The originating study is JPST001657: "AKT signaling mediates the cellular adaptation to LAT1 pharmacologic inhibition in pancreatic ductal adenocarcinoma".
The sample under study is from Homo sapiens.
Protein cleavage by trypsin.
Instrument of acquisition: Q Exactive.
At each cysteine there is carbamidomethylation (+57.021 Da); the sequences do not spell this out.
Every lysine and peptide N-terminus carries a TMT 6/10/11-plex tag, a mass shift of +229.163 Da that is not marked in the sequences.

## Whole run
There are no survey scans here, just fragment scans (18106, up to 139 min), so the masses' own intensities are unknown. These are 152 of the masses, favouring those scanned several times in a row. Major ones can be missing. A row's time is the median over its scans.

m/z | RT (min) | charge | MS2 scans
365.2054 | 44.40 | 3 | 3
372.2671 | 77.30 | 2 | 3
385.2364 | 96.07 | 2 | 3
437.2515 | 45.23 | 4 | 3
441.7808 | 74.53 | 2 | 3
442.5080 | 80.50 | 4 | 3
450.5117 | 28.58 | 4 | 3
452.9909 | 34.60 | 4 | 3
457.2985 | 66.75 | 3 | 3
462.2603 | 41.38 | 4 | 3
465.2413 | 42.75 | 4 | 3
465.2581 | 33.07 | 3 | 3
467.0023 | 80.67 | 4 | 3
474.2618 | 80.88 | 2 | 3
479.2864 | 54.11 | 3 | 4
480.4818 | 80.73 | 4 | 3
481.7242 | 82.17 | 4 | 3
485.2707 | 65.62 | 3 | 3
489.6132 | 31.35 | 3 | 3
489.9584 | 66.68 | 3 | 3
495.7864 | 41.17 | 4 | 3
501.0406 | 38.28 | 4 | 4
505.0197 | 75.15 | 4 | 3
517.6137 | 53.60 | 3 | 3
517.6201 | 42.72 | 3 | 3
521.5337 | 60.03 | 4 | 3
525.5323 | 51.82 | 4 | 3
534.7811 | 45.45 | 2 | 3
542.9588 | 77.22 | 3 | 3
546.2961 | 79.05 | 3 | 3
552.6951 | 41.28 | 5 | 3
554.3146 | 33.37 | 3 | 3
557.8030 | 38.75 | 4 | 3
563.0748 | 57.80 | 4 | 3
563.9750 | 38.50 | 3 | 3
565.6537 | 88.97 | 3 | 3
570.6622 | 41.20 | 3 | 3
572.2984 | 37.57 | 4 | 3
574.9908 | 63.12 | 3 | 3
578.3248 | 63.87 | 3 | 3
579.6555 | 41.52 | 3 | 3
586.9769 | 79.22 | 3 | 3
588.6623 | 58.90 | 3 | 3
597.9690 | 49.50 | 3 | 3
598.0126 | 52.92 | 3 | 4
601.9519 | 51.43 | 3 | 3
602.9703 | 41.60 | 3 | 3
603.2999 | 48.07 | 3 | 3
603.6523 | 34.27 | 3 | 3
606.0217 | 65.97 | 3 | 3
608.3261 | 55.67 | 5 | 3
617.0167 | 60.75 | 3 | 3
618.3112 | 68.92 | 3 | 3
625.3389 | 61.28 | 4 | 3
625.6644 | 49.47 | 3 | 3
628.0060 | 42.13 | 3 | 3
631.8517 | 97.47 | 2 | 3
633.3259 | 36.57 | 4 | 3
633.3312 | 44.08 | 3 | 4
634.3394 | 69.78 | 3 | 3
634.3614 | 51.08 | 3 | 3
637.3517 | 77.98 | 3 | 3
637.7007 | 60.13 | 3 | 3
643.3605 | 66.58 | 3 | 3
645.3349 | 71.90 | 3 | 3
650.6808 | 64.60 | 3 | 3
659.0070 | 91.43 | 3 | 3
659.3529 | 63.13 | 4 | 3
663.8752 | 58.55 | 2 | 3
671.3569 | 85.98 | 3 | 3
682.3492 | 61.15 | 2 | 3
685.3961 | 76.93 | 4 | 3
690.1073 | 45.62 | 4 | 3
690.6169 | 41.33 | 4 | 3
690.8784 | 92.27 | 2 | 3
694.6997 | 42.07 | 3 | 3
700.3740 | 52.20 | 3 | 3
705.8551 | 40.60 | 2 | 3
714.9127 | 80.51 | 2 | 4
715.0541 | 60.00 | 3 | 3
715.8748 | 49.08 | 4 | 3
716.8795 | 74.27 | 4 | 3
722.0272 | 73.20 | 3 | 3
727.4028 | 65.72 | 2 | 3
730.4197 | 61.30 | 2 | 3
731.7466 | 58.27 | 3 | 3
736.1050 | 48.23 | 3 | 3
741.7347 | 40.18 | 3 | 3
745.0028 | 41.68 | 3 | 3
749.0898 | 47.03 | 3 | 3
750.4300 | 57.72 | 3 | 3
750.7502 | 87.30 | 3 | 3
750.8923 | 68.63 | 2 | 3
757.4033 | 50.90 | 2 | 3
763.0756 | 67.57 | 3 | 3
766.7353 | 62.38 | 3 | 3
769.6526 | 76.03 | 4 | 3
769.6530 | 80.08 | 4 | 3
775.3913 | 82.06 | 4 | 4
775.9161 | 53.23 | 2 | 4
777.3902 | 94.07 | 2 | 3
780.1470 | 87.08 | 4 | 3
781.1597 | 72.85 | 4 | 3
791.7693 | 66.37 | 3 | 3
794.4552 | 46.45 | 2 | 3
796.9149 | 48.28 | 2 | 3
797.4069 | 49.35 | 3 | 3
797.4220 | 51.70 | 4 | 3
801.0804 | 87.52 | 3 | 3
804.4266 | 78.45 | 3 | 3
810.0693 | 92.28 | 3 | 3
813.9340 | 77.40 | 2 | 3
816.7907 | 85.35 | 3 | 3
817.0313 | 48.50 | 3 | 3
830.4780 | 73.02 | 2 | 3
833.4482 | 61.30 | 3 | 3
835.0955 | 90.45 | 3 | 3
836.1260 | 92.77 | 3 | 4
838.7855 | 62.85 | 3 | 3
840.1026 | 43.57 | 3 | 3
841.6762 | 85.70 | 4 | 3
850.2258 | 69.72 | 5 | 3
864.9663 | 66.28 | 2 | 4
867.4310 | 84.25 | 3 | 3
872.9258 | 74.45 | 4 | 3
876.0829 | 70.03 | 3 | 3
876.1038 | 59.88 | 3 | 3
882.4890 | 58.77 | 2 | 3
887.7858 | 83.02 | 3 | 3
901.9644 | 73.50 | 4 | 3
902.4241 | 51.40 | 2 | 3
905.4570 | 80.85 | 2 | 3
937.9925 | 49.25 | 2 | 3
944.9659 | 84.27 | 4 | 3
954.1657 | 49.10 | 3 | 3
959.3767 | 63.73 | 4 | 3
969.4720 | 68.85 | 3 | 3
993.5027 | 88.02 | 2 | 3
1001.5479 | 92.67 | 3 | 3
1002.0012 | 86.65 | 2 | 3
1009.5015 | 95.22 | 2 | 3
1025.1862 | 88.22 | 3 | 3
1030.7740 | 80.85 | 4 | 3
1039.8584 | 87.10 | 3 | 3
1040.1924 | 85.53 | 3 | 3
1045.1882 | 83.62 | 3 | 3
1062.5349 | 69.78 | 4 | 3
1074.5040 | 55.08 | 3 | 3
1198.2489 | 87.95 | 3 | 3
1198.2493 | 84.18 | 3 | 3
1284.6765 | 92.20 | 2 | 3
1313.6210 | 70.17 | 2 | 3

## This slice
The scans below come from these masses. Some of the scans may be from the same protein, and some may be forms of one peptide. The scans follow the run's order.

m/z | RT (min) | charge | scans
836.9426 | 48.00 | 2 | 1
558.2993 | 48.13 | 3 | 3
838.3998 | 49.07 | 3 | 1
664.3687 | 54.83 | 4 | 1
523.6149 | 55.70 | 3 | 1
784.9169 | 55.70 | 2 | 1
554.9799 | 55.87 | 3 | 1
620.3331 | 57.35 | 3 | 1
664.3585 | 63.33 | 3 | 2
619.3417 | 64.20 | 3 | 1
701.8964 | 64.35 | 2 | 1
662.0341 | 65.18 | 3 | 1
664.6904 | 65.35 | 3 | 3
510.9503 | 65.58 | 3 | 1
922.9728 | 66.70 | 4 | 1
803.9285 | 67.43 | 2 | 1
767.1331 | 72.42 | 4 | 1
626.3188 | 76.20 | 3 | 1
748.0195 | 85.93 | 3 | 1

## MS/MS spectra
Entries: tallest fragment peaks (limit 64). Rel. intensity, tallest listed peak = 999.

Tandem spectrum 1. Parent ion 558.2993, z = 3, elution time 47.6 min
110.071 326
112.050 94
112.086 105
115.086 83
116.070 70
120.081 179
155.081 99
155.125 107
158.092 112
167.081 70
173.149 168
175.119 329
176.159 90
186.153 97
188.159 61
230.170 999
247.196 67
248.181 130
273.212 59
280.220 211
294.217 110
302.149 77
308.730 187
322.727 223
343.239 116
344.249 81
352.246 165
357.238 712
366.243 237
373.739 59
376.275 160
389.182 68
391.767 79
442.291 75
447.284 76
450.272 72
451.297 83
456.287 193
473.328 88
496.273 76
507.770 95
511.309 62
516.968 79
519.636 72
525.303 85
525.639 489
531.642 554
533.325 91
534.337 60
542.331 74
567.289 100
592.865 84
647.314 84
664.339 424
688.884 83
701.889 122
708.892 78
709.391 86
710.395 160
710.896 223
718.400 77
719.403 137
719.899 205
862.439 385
Candidates, best first: {"KGS[Phospho]PTPGFSTR": 0.98}
Source protein: Protein FAM83H (FAM83H, Q6ZRV2)
What each peak is: 175.119: y1, 567.289: y5, 664.339: y6, 862.439: y8, 294.217: b1^2, 322.727: b2^2, 158.092: y1-NH3, 647.314: y6-NH3, 357.238: b3-H3PO4^2, 456.287: b5-H3PO4^2, 496.273: b5-H2O^2, 533.325: b7-H3PO4^2, 525.639: prec-H3PO4^3, 302.149: int PGF, 389.182: int PGFS, 112.086: R-NH3 immonium, 120.081: F immonium, 230.170: tag ion

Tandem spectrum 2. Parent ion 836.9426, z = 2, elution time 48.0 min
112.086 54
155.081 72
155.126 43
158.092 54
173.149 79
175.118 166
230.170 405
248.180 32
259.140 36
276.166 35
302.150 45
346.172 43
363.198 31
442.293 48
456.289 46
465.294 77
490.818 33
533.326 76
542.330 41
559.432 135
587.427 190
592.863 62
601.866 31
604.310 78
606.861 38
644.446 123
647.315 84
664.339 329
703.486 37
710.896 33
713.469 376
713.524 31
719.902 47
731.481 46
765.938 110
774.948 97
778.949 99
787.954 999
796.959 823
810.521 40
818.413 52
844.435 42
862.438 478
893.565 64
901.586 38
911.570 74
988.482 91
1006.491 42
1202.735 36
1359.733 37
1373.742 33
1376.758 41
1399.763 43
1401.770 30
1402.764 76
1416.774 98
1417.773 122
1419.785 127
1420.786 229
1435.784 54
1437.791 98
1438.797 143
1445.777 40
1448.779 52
Same neutral mass as scan 1, in a different charge state and at about the same time. Recurring here: that scan's y1, y6 and y8.
Candidates, best first: {"KGS[Phospho]PTPGFSTR": 0.85, "KGSPT[Phospho]PGFSTR": 0.10}
Source protein: Protein FAM83H (FAM83H, Q6ZRV2)
What each peak is under the best match: 175.118: y1, 276.166: y2, 363.198: y3, 664.339: y6, 862.438: y8, 587.427: b1, 644.446: b2, 158.092: y1-NH3, 259.140: y2-NH3, 346.172: y3-NH3, 647.315: y6-NH3, 844.435: y8-H2O, 988.482: y10-H3PO4, 713.469: b3-H3PO4, 810.521: b4-H3PO4, 911.570: b5-H3PO4, 456.289: b5-H3PO4^2, 533.326: b7-H3PO4^2, 606.861: b8-H3PO4^2, 559.432: a1, 787.954: prec-H3PO4^2, 155.081: int PG, 302.150: int PGF, 112.086: R-NH3 immonium, 230.170: tag ion

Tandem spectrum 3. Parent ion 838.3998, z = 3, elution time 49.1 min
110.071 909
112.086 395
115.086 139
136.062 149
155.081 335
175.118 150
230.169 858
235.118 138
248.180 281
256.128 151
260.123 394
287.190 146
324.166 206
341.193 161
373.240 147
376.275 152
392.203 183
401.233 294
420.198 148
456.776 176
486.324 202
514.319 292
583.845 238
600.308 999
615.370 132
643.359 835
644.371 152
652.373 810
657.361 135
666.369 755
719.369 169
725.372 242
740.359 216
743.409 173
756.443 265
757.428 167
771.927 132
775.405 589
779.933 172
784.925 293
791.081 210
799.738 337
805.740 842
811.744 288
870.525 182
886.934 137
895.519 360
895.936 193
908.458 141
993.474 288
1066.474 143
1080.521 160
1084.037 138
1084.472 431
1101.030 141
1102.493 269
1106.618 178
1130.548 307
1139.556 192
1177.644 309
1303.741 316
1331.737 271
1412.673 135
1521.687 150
Candidates, best first: {"GNLELRPGGAHPGTCS[Phospho]PSRPGS": 0.70, "GNLELRPGGAHPGT[Phospho]CSPSRPGS": 0.20}
Source protein: CDK5 regulatory subunit-associated protein 2 (CDK5RAP2, Q96SN8)
What each peak is under the best match: 260.123: y3, 600.308: y6, 287.190: b1, 401.233: b2, 514.319: b3, 643.359: b4, 756.443: b5, 456.776: b6^2, 1331.737: b11, 666.369: b11^2, 743.409: b13^2, 1084.472: y11-H3PO4, 886.934: y18-H3PO4^2, 895.519: b6-NH3, 1106.618: b9-NH3, 1177.644: b10-NH3, 657.361: b11-H2O^2, 784.925: b14-H2O^2, 908.458: b16-H3PO4^2, 373.240: a2, 486.324: a3, 1303.741: a11, 805.740: prec-H3PO4^3, 155.081: int PG, 235.118: int HP, 256.128: int PGT, 341.193: int PSR, 420.198: int PGGAH, 110.071: H immonium, 112.086: R-NH3 immonium, 230.169: tag ion

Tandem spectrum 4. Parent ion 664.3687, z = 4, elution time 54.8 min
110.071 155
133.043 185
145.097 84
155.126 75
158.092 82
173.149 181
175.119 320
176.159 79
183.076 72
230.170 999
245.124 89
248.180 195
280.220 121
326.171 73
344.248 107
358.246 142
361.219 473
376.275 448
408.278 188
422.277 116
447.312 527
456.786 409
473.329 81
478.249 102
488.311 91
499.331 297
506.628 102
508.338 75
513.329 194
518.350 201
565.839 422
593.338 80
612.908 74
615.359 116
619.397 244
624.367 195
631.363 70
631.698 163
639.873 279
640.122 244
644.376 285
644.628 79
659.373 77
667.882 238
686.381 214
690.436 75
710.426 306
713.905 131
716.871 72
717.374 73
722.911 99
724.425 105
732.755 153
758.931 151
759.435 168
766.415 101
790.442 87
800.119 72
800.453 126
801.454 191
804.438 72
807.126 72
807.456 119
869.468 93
Candidates, best first: {"KQQS[Phospho]IAGSADSKPIDVSR": 0.90}
Source protein: Aminoacyl tRNA synthase complex-interacting multifunctional protein 1 (AIMP1, Q12904)
What each peak is: 175.119: y1, 361.219: y3, 686.381: y6, 565.839: y8^2, 766.415: y13^2, 358.246: b2^2, 422.277: b3^2, 158.092: y1-NH3, 245.124: y2-NH3, 456.786: b4-H3PO4^2, 513.329: b5-H3PO4^2, 713.905: b10-H3PO4^2, 639.873: prec-H3PO4^4, 326.171: int PID, 631.363: int ADSK, 230.170: tag ion, 640.122: prec-H3PO4^4 isotope

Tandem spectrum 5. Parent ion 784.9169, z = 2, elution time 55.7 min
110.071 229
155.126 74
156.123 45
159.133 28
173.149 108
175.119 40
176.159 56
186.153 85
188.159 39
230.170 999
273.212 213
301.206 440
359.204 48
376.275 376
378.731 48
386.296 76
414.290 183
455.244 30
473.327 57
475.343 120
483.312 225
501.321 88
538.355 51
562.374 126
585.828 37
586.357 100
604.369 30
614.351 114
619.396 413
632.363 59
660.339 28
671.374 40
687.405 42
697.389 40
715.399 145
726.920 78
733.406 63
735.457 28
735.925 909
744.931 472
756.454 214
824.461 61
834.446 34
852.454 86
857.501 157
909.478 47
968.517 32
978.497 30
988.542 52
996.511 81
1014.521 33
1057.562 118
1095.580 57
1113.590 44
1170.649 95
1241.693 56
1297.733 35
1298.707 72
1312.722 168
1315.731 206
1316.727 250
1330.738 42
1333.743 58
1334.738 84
Candidates, best first: {"ALS[Phospho]MTHGSVK": 0.90, "ALSMT[Phospho]HGSVK": 0.05}
Source protein: Sodium-dependent phosphate transporter 2 (SLC20A2, Q08357)
What each peak is under the best match: 376.275: y1, 475.343: y2, 562.374: y3, 619.396: y4, 756.454: y5, 378.731: y5^2, 857.501: y6, 988.542: y7, 301.206: b1, 414.290: b2, 1057.562: y8-H3PO4, 1170.649: y9-H3PO4, 585.828: y9-H3PO4^2, 483.312: b3-H3PO4, 614.351: b4-H3PO4, 715.399: b5-H3PO4, 852.454: b6-H3PO4, 909.478: b7-H3PO4, 455.244: b7-H3PO4^2, 996.511: b8-H3PO4, 1095.580: b9-H3PO4, 273.212: a1, 386.296: a2, 735.925: prec-H3PO4^2, 110.071: H immonium, 230.170: tag ion

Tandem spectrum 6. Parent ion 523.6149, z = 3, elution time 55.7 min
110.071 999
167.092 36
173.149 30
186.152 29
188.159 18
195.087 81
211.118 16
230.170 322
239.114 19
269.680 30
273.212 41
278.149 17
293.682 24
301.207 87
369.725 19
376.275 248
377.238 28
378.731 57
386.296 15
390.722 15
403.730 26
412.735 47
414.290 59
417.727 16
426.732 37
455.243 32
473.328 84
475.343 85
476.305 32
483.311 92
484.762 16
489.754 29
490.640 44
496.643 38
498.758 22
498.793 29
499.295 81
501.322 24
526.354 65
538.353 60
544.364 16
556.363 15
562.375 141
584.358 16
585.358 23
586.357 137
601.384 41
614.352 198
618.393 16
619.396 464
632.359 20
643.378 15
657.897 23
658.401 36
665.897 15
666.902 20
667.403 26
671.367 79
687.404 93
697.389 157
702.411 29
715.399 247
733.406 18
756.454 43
Same neutral mass as scan 5, in a different charge state and at about the same time. A modification may sit on another residue here, which would move the fragments between the two sites. Recurring here: that scan's b1, b2, y1, y2, y3, y4, y5 and y5^2.
Candidates, best first: {"ALSMT[Phospho]HGSVK": 0.55, "ALS[Phospho]MTHGSVK": 0.40}
Source protein: Sodium-dependent phosphate transporter 2 (SLC20A2, Q08357)
What each peak is under the best match: 376.275: y1, 475.343: y2, 562.375: y3, 619.396: y4, 756.454: y5, 378.731: y5^2, 301.207: b1, 414.290: b2, 501.322: b3, 632.359: b4, 544.364: y3-H2O, 601.384: y4-H2O, 369.725: y5-H2O^2, 483.311: b3-H2O, 614.352: b4-H2O, 715.399: b5-H3PO4, 426.732: b6-H3PO4^2, 455.243: b7-H3PO4^2, 498.758: b8-H3PO4^2, 273.212: a1, 386.296: a2, 473.328: a3, 167.092: int HG-CO, 195.087: int HG, 110.071: H immonium, 230.170: tag ion

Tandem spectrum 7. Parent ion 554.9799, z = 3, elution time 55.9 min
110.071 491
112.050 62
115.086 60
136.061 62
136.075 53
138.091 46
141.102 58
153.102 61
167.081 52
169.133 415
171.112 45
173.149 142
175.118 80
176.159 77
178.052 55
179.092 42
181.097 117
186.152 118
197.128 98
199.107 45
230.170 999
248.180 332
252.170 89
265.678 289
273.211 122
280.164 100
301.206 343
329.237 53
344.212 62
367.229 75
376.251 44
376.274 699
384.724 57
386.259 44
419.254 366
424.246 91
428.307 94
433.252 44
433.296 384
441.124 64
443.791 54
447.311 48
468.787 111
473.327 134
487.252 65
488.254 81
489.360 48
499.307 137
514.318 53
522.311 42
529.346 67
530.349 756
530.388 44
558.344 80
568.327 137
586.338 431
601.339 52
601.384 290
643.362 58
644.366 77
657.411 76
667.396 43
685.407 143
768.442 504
Candidates, best first: {"APTSVT[Phospho]PVAPGK": 0.99}
Source protein: mRNA-decapping enzyme 1B (DCP1B, Q8IZD4)
What each peak is: 376.274: y1, 433.296: y2, 530.349: y3, 265.678: y3^2, 601.384: y4, 301.206: b1, 499.307: b3, 586.338: b4, 685.407: b5, 568.327: b4-H2O, 667.396: b5-H2O, 768.442: b6-H3PO4, 273.211: a1, 558.344: a4, 657.411: a5, 169.133: int PV-CO, 171.112: int VA, 181.097: int PT-H2O, 197.128: int PV, 199.107: int PT, 230.170: tag ion

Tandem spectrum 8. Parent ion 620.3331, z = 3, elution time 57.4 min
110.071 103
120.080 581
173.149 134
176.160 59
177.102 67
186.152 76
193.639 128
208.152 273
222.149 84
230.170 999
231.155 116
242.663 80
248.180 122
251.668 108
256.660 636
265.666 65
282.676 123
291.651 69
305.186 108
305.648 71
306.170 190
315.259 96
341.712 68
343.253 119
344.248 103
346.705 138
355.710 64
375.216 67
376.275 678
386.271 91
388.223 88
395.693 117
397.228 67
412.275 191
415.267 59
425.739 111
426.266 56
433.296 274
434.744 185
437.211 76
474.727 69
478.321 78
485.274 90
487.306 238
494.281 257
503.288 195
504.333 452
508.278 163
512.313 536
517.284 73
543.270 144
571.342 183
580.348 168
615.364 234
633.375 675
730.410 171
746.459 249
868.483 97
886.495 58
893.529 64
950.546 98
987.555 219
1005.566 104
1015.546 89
Candidates, best first: {"RGS[Phospho]PTTGFIEQK": 0.99}
Source protein: Protein FAM83H (FAM83H, Q6ZRV2)
What each peak is: 376.275: y1, 504.333: y2, 633.375: y3, 746.459: y4, 893.529: y5, 950.546: y6, 386.271: b1, 193.639: b1^2, 222.149: b2^2, 305.648: b3^2, 487.306: y2-NH3, 615.364: y3-H2O, 426.266: b2-NH3, 512.313: b3-H3PO4, 256.660: b3-H3PO4^2, 305.186: b4-H3PO4^2, 355.710: b5-H3PO4^2, 395.693: b5-H2O^2, 868.483: b7-H3PO4, 434.744: b7-H3PO4^2, 474.727: b7-H2O^2, 1015.546: b8-H3PO4, 508.278: b8-H3PO4^2, 120.080: F immonium, 230.170: tag ion

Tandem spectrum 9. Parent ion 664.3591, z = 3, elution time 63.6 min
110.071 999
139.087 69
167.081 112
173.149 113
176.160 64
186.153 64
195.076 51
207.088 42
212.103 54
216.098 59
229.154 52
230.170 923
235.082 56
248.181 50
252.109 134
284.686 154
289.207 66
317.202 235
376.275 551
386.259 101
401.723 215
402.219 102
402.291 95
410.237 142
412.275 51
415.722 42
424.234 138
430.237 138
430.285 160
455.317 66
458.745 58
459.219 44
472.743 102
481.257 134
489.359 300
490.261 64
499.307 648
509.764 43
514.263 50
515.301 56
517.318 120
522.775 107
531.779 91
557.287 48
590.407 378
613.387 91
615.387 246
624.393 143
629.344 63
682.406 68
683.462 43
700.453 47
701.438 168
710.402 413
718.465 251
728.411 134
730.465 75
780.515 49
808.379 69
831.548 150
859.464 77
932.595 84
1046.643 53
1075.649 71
Candidates, best first: {"SLS[Phospho]PNHNTLQTLK": 0.90}
Source protein: E3 ubiquitin-protein ligase MYCBP2 (MYCBP2, O75592)
What each peak is: 376.275: y1, 489.359: y2, 590.407: y3, 718.465: y4, 831.548: y5, 932.595: y6, 1046.643: y7, 317.202: b1, 430.285: b2, 808.379: b5, 700.453: y4-H2O, 701.438: y4-NH3, 412.275: b2-H2O, 499.307: b3-H3PO4, 710.402: b5-H3PO4, 424.234: b6-H3PO4^2, 481.257: b7-H3PO4^2, 531.779: b8-H3PO4^2, 289.207: a1, 402.291: a2, 212.103: int PN, 216.098: int NT, 252.109: int NH, 110.071: H immonium, 230.170: tag ion

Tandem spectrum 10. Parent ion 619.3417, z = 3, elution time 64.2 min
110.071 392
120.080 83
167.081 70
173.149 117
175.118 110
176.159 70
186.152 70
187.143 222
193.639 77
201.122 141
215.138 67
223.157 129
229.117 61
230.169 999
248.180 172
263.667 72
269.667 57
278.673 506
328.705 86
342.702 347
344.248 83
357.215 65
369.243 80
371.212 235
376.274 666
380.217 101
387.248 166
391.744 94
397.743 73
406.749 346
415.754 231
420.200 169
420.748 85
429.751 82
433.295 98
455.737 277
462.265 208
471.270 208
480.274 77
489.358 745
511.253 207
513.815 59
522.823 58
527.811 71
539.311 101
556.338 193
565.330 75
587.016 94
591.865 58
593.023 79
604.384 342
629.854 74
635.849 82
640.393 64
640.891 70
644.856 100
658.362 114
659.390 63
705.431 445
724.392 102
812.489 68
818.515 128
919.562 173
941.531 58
Candidates, best first: unidentified

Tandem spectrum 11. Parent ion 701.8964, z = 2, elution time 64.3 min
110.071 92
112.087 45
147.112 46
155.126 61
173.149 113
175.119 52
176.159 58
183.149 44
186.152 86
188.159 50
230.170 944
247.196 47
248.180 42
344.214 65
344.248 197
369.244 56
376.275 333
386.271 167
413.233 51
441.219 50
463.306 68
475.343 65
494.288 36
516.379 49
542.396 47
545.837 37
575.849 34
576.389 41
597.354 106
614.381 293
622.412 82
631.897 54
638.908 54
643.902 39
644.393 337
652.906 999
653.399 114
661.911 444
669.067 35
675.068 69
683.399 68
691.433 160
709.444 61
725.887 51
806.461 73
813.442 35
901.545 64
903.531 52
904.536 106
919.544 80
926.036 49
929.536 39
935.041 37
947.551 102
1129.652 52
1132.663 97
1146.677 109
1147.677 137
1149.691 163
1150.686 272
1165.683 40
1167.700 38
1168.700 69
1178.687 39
Candidates, best first: {"RIDS[Phospho]FVK": 0.99}
Source protein: Inactive rhomboid protein 1 (RHBDF1, Q96CC6)
What each peak is: 376.275: y1, 475.343: y2, 622.412: y3, 386.271: b1, 614.381: b3, 691.433: y4-H3PO4, 806.461: y5-H3PO4, 919.544: y6-H3PO4, 597.354: b3-NH3, 683.399: b4-H3PO4, 929.536: b6-H3PO4, 652.906: prec-H3PO4^2, 112.087: R-NH3 immonium, 230.170: tag ion

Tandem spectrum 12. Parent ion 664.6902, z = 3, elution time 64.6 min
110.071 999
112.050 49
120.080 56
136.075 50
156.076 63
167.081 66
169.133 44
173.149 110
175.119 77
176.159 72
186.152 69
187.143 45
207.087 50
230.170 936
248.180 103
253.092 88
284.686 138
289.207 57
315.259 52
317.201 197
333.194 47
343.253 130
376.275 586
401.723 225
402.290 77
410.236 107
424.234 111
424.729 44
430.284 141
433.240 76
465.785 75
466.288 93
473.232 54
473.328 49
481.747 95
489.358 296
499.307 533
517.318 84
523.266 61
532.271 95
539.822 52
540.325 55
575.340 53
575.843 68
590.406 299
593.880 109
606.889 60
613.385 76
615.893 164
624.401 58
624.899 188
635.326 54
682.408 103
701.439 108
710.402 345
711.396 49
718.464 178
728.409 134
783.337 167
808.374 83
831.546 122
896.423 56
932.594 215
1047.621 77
Candidates, best first: {"SLS[Phospho]PNHNTLQTLK as its M+1 isotope": 0.75, "SLSPNHN[Deamidated]T[Phospho]LQTLK": 0.20}
Source protein: E3 ubiquitin-protein ligase MYCBP2 (MYCBP2, O75592)
What each peak is under the best match: 376.275: y1, 489.358: y2, 590.406: y3, 718.464: y4, 831.546: y5, 932.594: y6, 317.201: b1, 430.284: b2, 808.374: b5, 701.439: y4-NH3, 499.307: b3-H3PO4, 710.402: b5-H3PO4, 424.234: b6-H3PO4^2, 289.207: a1, 402.290: a2, 110.071: H immonium, 230.170: tag ion

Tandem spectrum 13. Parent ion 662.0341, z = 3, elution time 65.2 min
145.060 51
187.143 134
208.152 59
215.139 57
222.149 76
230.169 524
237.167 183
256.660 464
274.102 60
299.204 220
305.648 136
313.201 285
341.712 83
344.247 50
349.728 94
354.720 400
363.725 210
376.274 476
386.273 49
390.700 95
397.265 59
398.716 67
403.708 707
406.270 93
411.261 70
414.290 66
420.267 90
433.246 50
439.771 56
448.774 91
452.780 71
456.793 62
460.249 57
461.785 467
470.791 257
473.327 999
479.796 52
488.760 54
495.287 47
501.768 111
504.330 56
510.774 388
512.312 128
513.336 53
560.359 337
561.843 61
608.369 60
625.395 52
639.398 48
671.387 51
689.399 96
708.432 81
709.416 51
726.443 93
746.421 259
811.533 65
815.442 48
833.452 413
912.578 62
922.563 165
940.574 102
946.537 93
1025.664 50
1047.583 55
Candidates, best first: {"RGS[Phospho]LTLTISGESPK": 0.99}
Source protein: Protein FAM83H (FAM83H, Q6ZRV2)
What each peak is: 376.274: y1, 473.327: y2, 237.167: y2^2, 560.359: y3, 689.399: y4, 746.421: y5, 833.452: y6, 946.537: y7, 1047.583: y8, 386.273: b1, 222.149: b2^2, 305.648: b3^2, 671.387: y4-H2O, 815.442: y6-H2O, 512.312: b3-H3PO4, 256.660: b3-H3PO4^2, 625.395: b4-H3PO4, 313.201: b4-H3PO4^2, 726.443: b5-H3PO4, 363.725: b5-H3PO4^2, 403.708: b5-H2O^2, 420.267: b6-H3PO4^2, 460.249: b6-H2O^2, 940.574: b7-H3PO4, 470.791: b7-H3PO4^2, 510.774: b7-H2O^2, 145.060: int SG, 187.143: int LT-CO, 215.139: int LT, 274.102: int SGE, 230.169: tag ion

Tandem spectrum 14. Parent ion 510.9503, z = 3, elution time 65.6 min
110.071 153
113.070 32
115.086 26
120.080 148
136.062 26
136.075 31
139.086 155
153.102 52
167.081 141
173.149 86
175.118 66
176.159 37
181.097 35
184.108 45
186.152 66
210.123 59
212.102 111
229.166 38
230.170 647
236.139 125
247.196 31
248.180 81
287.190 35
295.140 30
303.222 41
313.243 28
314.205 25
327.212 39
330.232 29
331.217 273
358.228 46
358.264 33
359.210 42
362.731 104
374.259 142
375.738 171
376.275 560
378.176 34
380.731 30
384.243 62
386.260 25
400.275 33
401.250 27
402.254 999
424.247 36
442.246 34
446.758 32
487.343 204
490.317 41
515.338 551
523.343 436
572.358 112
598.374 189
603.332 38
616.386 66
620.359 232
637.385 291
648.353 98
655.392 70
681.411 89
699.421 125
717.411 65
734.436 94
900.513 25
Candidates, best first: {"TAITT[Phospho]PNFK": 0.95}
Source protein: Nucleolar and spindle-associated protein 1 (NUSAP1, Q9BXS6)
What each peak is: 376.275: y1, 523.343: y2, 637.385: y3, 734.436: y4, 331.217: b1, 402.254: b2, 515.338: b3, 616.386: b4, 358.264: y1-H2O, 620.359: y3-NH3, 717.411: y4-NH3, 359.210: y4-NH3^2, 384.243: b2-H2O, 598.374: b4-H2O, 699.421: b5-H3PO4, 303.222: a1, 374.259: a2, 487.343: a3, 184.108: int PN-CO, 212.102: int PN, 120.080: F immonium, 230.170: tag ion

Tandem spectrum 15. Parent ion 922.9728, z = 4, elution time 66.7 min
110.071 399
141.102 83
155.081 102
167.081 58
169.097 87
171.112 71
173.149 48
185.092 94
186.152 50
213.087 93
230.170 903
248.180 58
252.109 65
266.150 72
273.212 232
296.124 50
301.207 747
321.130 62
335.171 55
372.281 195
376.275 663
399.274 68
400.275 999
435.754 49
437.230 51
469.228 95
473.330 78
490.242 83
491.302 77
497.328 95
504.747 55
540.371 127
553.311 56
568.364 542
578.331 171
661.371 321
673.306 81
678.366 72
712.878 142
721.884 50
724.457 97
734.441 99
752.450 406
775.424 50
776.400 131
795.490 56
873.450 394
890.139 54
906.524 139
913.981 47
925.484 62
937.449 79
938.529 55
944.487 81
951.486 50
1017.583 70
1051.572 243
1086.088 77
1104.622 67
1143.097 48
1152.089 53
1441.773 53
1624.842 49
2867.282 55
Candidates, best first: {"AVPAPSPGPTHNS[Phospho]PELGRPPAAGVLAPDM[Oxidation]SDK as its M+1 isotope": 0.99}
Source protein: Protein FAM83H (FAM83H, Q6ZRV2)
What each peak is: 376.275: y1, 491.302: y2, 578.331: y3, 937.449: y6, 469.228: y6^2, 504.747: y7^2, 913.981: y16^2, 301.207: b1, 400.275: b2, 497.328: b3, 568.364: b4, 752.450: b6, 906.524: b8, 1104.622: b10, 678.366: b12^2, 661.371: y4-CH4SO, 776.400: y5-CH4SO, 873.450: y6-CH4SO, 437.230: y6-CH4SO^2, 944.487: y7-CH4SO, 734.441: b6-H2O, 712.878: b13-H3PO4^2, 1086.088: b20-H3PO4^2, 273.212: a1, 372.281: a2, 540.371: a4, 724.457: a6, 141.102: int PA-CO, 155.081: int PG, 167.081: int PS-H2O, 169.097: int PA, 171.112: int LG, 185.092: int PS, 213.087: int PD, 252.109: int HN, 266.150: int PAP, 490.242: int PGPTH, 553.311: int PELGR, 110.071: H immonium, 230.170: tag ion

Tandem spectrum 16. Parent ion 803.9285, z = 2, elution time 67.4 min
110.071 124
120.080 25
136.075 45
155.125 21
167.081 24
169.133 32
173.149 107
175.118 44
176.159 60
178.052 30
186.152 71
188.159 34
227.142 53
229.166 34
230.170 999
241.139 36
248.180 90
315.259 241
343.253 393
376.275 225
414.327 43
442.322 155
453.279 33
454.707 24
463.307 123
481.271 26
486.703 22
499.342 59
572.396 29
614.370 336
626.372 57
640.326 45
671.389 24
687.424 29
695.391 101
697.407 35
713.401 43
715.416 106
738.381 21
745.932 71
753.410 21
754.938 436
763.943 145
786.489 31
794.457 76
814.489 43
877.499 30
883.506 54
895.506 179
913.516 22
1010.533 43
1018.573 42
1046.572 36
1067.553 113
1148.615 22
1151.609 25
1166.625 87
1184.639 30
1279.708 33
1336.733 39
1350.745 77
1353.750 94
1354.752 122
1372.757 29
Candidates, best first: {"LVGDTVS[Phospho]YSK": 0.99}
Source protein: Sodium-dependent phosphate transporter 2 (SLC20A2, Q08357)
What each peak is: 376.275: y1, 463.307: y2, 626.372: y3, 343.253: b1, 442.322: b2, 499.342: b3, 614.370: b4, 715.416: b5, 814.489: b6, 695.391: y4-H3PO4, 794.457: y5-H3PO4, 895.506: y6-H3PO4, 1010.533: y7-H3PO4, 1067.553: y8-H3PO4, 1166.625: y9-H3PO4, 697.407: b5-H2O, 883.506: b7-H3PO4, 1046.572: b8-H3PO4, 315.259: a1, 414.327: a2, 687.424: a5, 786.489: a6, 754.938: prec-H3PO4^2, 136.075: Y immonium, 230.170: tag ion

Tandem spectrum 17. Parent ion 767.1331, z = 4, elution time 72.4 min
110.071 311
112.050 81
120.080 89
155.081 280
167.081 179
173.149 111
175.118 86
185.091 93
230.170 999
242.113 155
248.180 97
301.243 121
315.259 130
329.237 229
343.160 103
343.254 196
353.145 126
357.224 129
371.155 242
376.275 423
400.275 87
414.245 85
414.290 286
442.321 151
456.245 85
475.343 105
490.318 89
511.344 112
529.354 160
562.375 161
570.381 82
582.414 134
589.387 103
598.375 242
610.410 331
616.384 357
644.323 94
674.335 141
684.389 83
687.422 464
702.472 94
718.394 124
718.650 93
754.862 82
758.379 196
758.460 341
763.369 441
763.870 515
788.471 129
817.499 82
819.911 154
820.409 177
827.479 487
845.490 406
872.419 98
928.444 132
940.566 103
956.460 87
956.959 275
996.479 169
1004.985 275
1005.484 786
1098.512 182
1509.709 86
Candidates, best first: {"VLSSAASLPGSELPSSRPEGSQGGELS[Phospho]R as its M+1 isotope": 0.95}
Source protein: Protein transport protein Sec16A (SEC16A, O15027)
What each peak is: 175.118: y1, 329.237: b1, 442.321: b2, 529.354: b3, 616.384: b4, 687.422: b5, 758.460: b6, 845.490: b7, 357.224: y3-H3PO4, 872.419: y9-H3PO4, 1098.512: y11-H3PO4, 763.369: y15-H3PO4^2, 819.911: y16-H3PO4^2, 956.460: y19-H3PO4^2, 1004.985: y20-H3PO4^2, 511.344: b3-H2O, 598.375: b4-H2O, 827.479: b7-H2O, 940.566: b8-H2O, 301.243: a1, 817.499: a7, 242.113: int PGS, 371.155: int PGSE, 230.170: tag ion, 763.870: y15-H3PO4^2 isotope, 820.409: y16-H3PO4^2 isotope, 956.959: y19-H3PO4^2 isotope, 1005.484: y20-H3PO4^2 isotope

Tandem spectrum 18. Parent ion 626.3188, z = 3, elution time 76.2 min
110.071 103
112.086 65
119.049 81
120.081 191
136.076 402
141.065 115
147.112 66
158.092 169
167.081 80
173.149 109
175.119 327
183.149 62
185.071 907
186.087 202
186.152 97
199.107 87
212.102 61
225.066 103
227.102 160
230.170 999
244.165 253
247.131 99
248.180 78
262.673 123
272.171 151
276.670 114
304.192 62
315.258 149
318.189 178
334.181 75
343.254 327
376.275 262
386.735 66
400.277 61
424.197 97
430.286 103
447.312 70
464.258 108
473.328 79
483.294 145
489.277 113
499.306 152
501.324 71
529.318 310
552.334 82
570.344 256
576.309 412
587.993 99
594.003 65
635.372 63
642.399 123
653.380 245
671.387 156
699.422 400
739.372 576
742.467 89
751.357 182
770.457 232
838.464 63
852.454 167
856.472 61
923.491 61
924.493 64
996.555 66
Candidates, best first: {"LSS[Phospho]ATANALYSSNLR": 0.95}
Source protein: Protein FAM83H (FAM83H, Q6ZRV2)
What each peak is: 175.119: y1, 489.277: y4, 576.309: y5, 739.372: y6, 852.454: y7, 923.491: y8, 343.254: b1, 430.286: b2, 158.092: y1-NH3, 499.306: b3-H3PO4, 570.344: b4-H3PO4, 671.387: b5-H3PO4, 751.357: b5-H2O, 856.472: b7-H3PO4, 315.258: a1, 112.086: R-NH3 immonium, 136.076: Y immonium, 230.170: tag ion, 924.493: y8 isotope

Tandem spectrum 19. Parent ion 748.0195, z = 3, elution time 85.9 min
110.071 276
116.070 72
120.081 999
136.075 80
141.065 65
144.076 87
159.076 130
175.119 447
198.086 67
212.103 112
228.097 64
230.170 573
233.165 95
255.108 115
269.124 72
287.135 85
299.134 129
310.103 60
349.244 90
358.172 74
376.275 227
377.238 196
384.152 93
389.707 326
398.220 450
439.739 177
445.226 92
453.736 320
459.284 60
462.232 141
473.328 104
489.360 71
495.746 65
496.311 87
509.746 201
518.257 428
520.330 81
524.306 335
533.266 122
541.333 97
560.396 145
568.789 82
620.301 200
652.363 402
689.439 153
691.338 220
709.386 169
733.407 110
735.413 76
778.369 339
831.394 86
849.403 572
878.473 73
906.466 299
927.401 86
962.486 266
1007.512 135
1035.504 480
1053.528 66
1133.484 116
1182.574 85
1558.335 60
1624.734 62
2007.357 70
Candidates, best first: {"FFQGS[Phospho]QEFLASASASAER": 0.99}
Source protein: Zinc finger CCCH-type antiviral protein 1 (ZC3HAV1, Q7Z2W4)
What each peak is: 175.119: y1, 462.232: y4, 533.266: y5, 620.301: y6, 691.338: y7, 778.369: y8, 849.403: y9, 962.486: y10, 377.238: b1, 524.306: b2, 652.363: b3, 709.386: b4, 1133.484: b7, 287.135: y2-NH3, 358.172: y3-NH3, 831.394: y9-H2O, 906.466: b6-H3PO4, 1035.504: b7-H3PO4, 1182.574: b8-H3PO4, 349.244: a1, 496.311: a2, 141.065: int AS-H2O, 159.076: int AS, 518.257: int QEFL, 120.081: F immonium, 230.170: tag ion

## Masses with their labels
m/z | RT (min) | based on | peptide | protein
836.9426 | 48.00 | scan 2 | KGS[Phospho]PTPGFSTR (site uncertain) | FAM83H
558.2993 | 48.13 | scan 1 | KGS[Phospho]PTPGFSTR | FAM83H
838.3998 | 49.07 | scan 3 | GNLELRPGGAHPGTCS[Phospho]PSRPGS (site uncertain) | CDK5RAP2
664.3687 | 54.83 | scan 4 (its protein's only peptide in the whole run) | KQQS[Phospho]IAGSADSKPIDVSR | AIMP1 (rests on one peptide)
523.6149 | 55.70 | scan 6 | ALSMT[Phospho]HGSVK (site uncertain) | SLC20A2
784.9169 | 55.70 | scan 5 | ALS[Phospho]MTHGSVK (site uncertain) | SLC20A2
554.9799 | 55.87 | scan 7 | APTSVT[Phospho]PVAPGK | DCP1B
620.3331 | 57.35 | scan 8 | RGS[Phospho]PTTGFIEQK | FAM83H
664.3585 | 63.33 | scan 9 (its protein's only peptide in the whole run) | SLS[Phospho]PNHNTLQTLK | MYCBP2 (rests on one peptide)
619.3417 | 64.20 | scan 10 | unlabelled | -
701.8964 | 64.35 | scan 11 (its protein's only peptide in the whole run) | RIDS[Phospho]FVK | RHBDF1 (rests on one peptide)
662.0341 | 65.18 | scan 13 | RGS[Phospho]LTLTISGESPK | FAM83H
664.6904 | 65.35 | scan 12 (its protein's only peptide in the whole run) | SLS[Phospho]PNHNTLQTLK as its M+1 isotope (modification uncertain) | MYCBP2 (rests on one peptide)
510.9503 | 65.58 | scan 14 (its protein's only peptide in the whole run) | TAITT[Phospho]PNFK | NUSAP1 (rests on one peptide)
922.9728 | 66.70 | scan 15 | AVPAPSPGPTHNS[Phospho]PELGRPPAAGVLAPDM[Oxidation]SDK as its M+1 isotope | FAM83H
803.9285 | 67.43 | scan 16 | LVGDTVS[Phospho]YSK | SLC20A2
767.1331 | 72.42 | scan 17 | VLSSAASLPGSELPSSRPEGSQGGELS[Phospho]R as its M+1 isotope | SEC16A
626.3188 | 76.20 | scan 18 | LSS[Phospho]ATANALYSSNLR | FAM83H
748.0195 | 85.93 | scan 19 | FFQGS[Phospho]QEFLASASASAER | ZC3HAV1

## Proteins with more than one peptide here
- Scans 1, 2, 8, 13, 15 and 18: 5 peptides of Protein FAM83H (FAM83H, Q6ZRV2). These scans cover residues 879-901, 934-947, 1023-1037 and 1056-1087 of its 1179 residues.
- Scans 5, 6 and 16: 2 peptides of Sodium-dependent phosphate transporter 2 (SLC20A2, Q08357). These scans cover residues 314-323 and 416-425 of its 652 residues.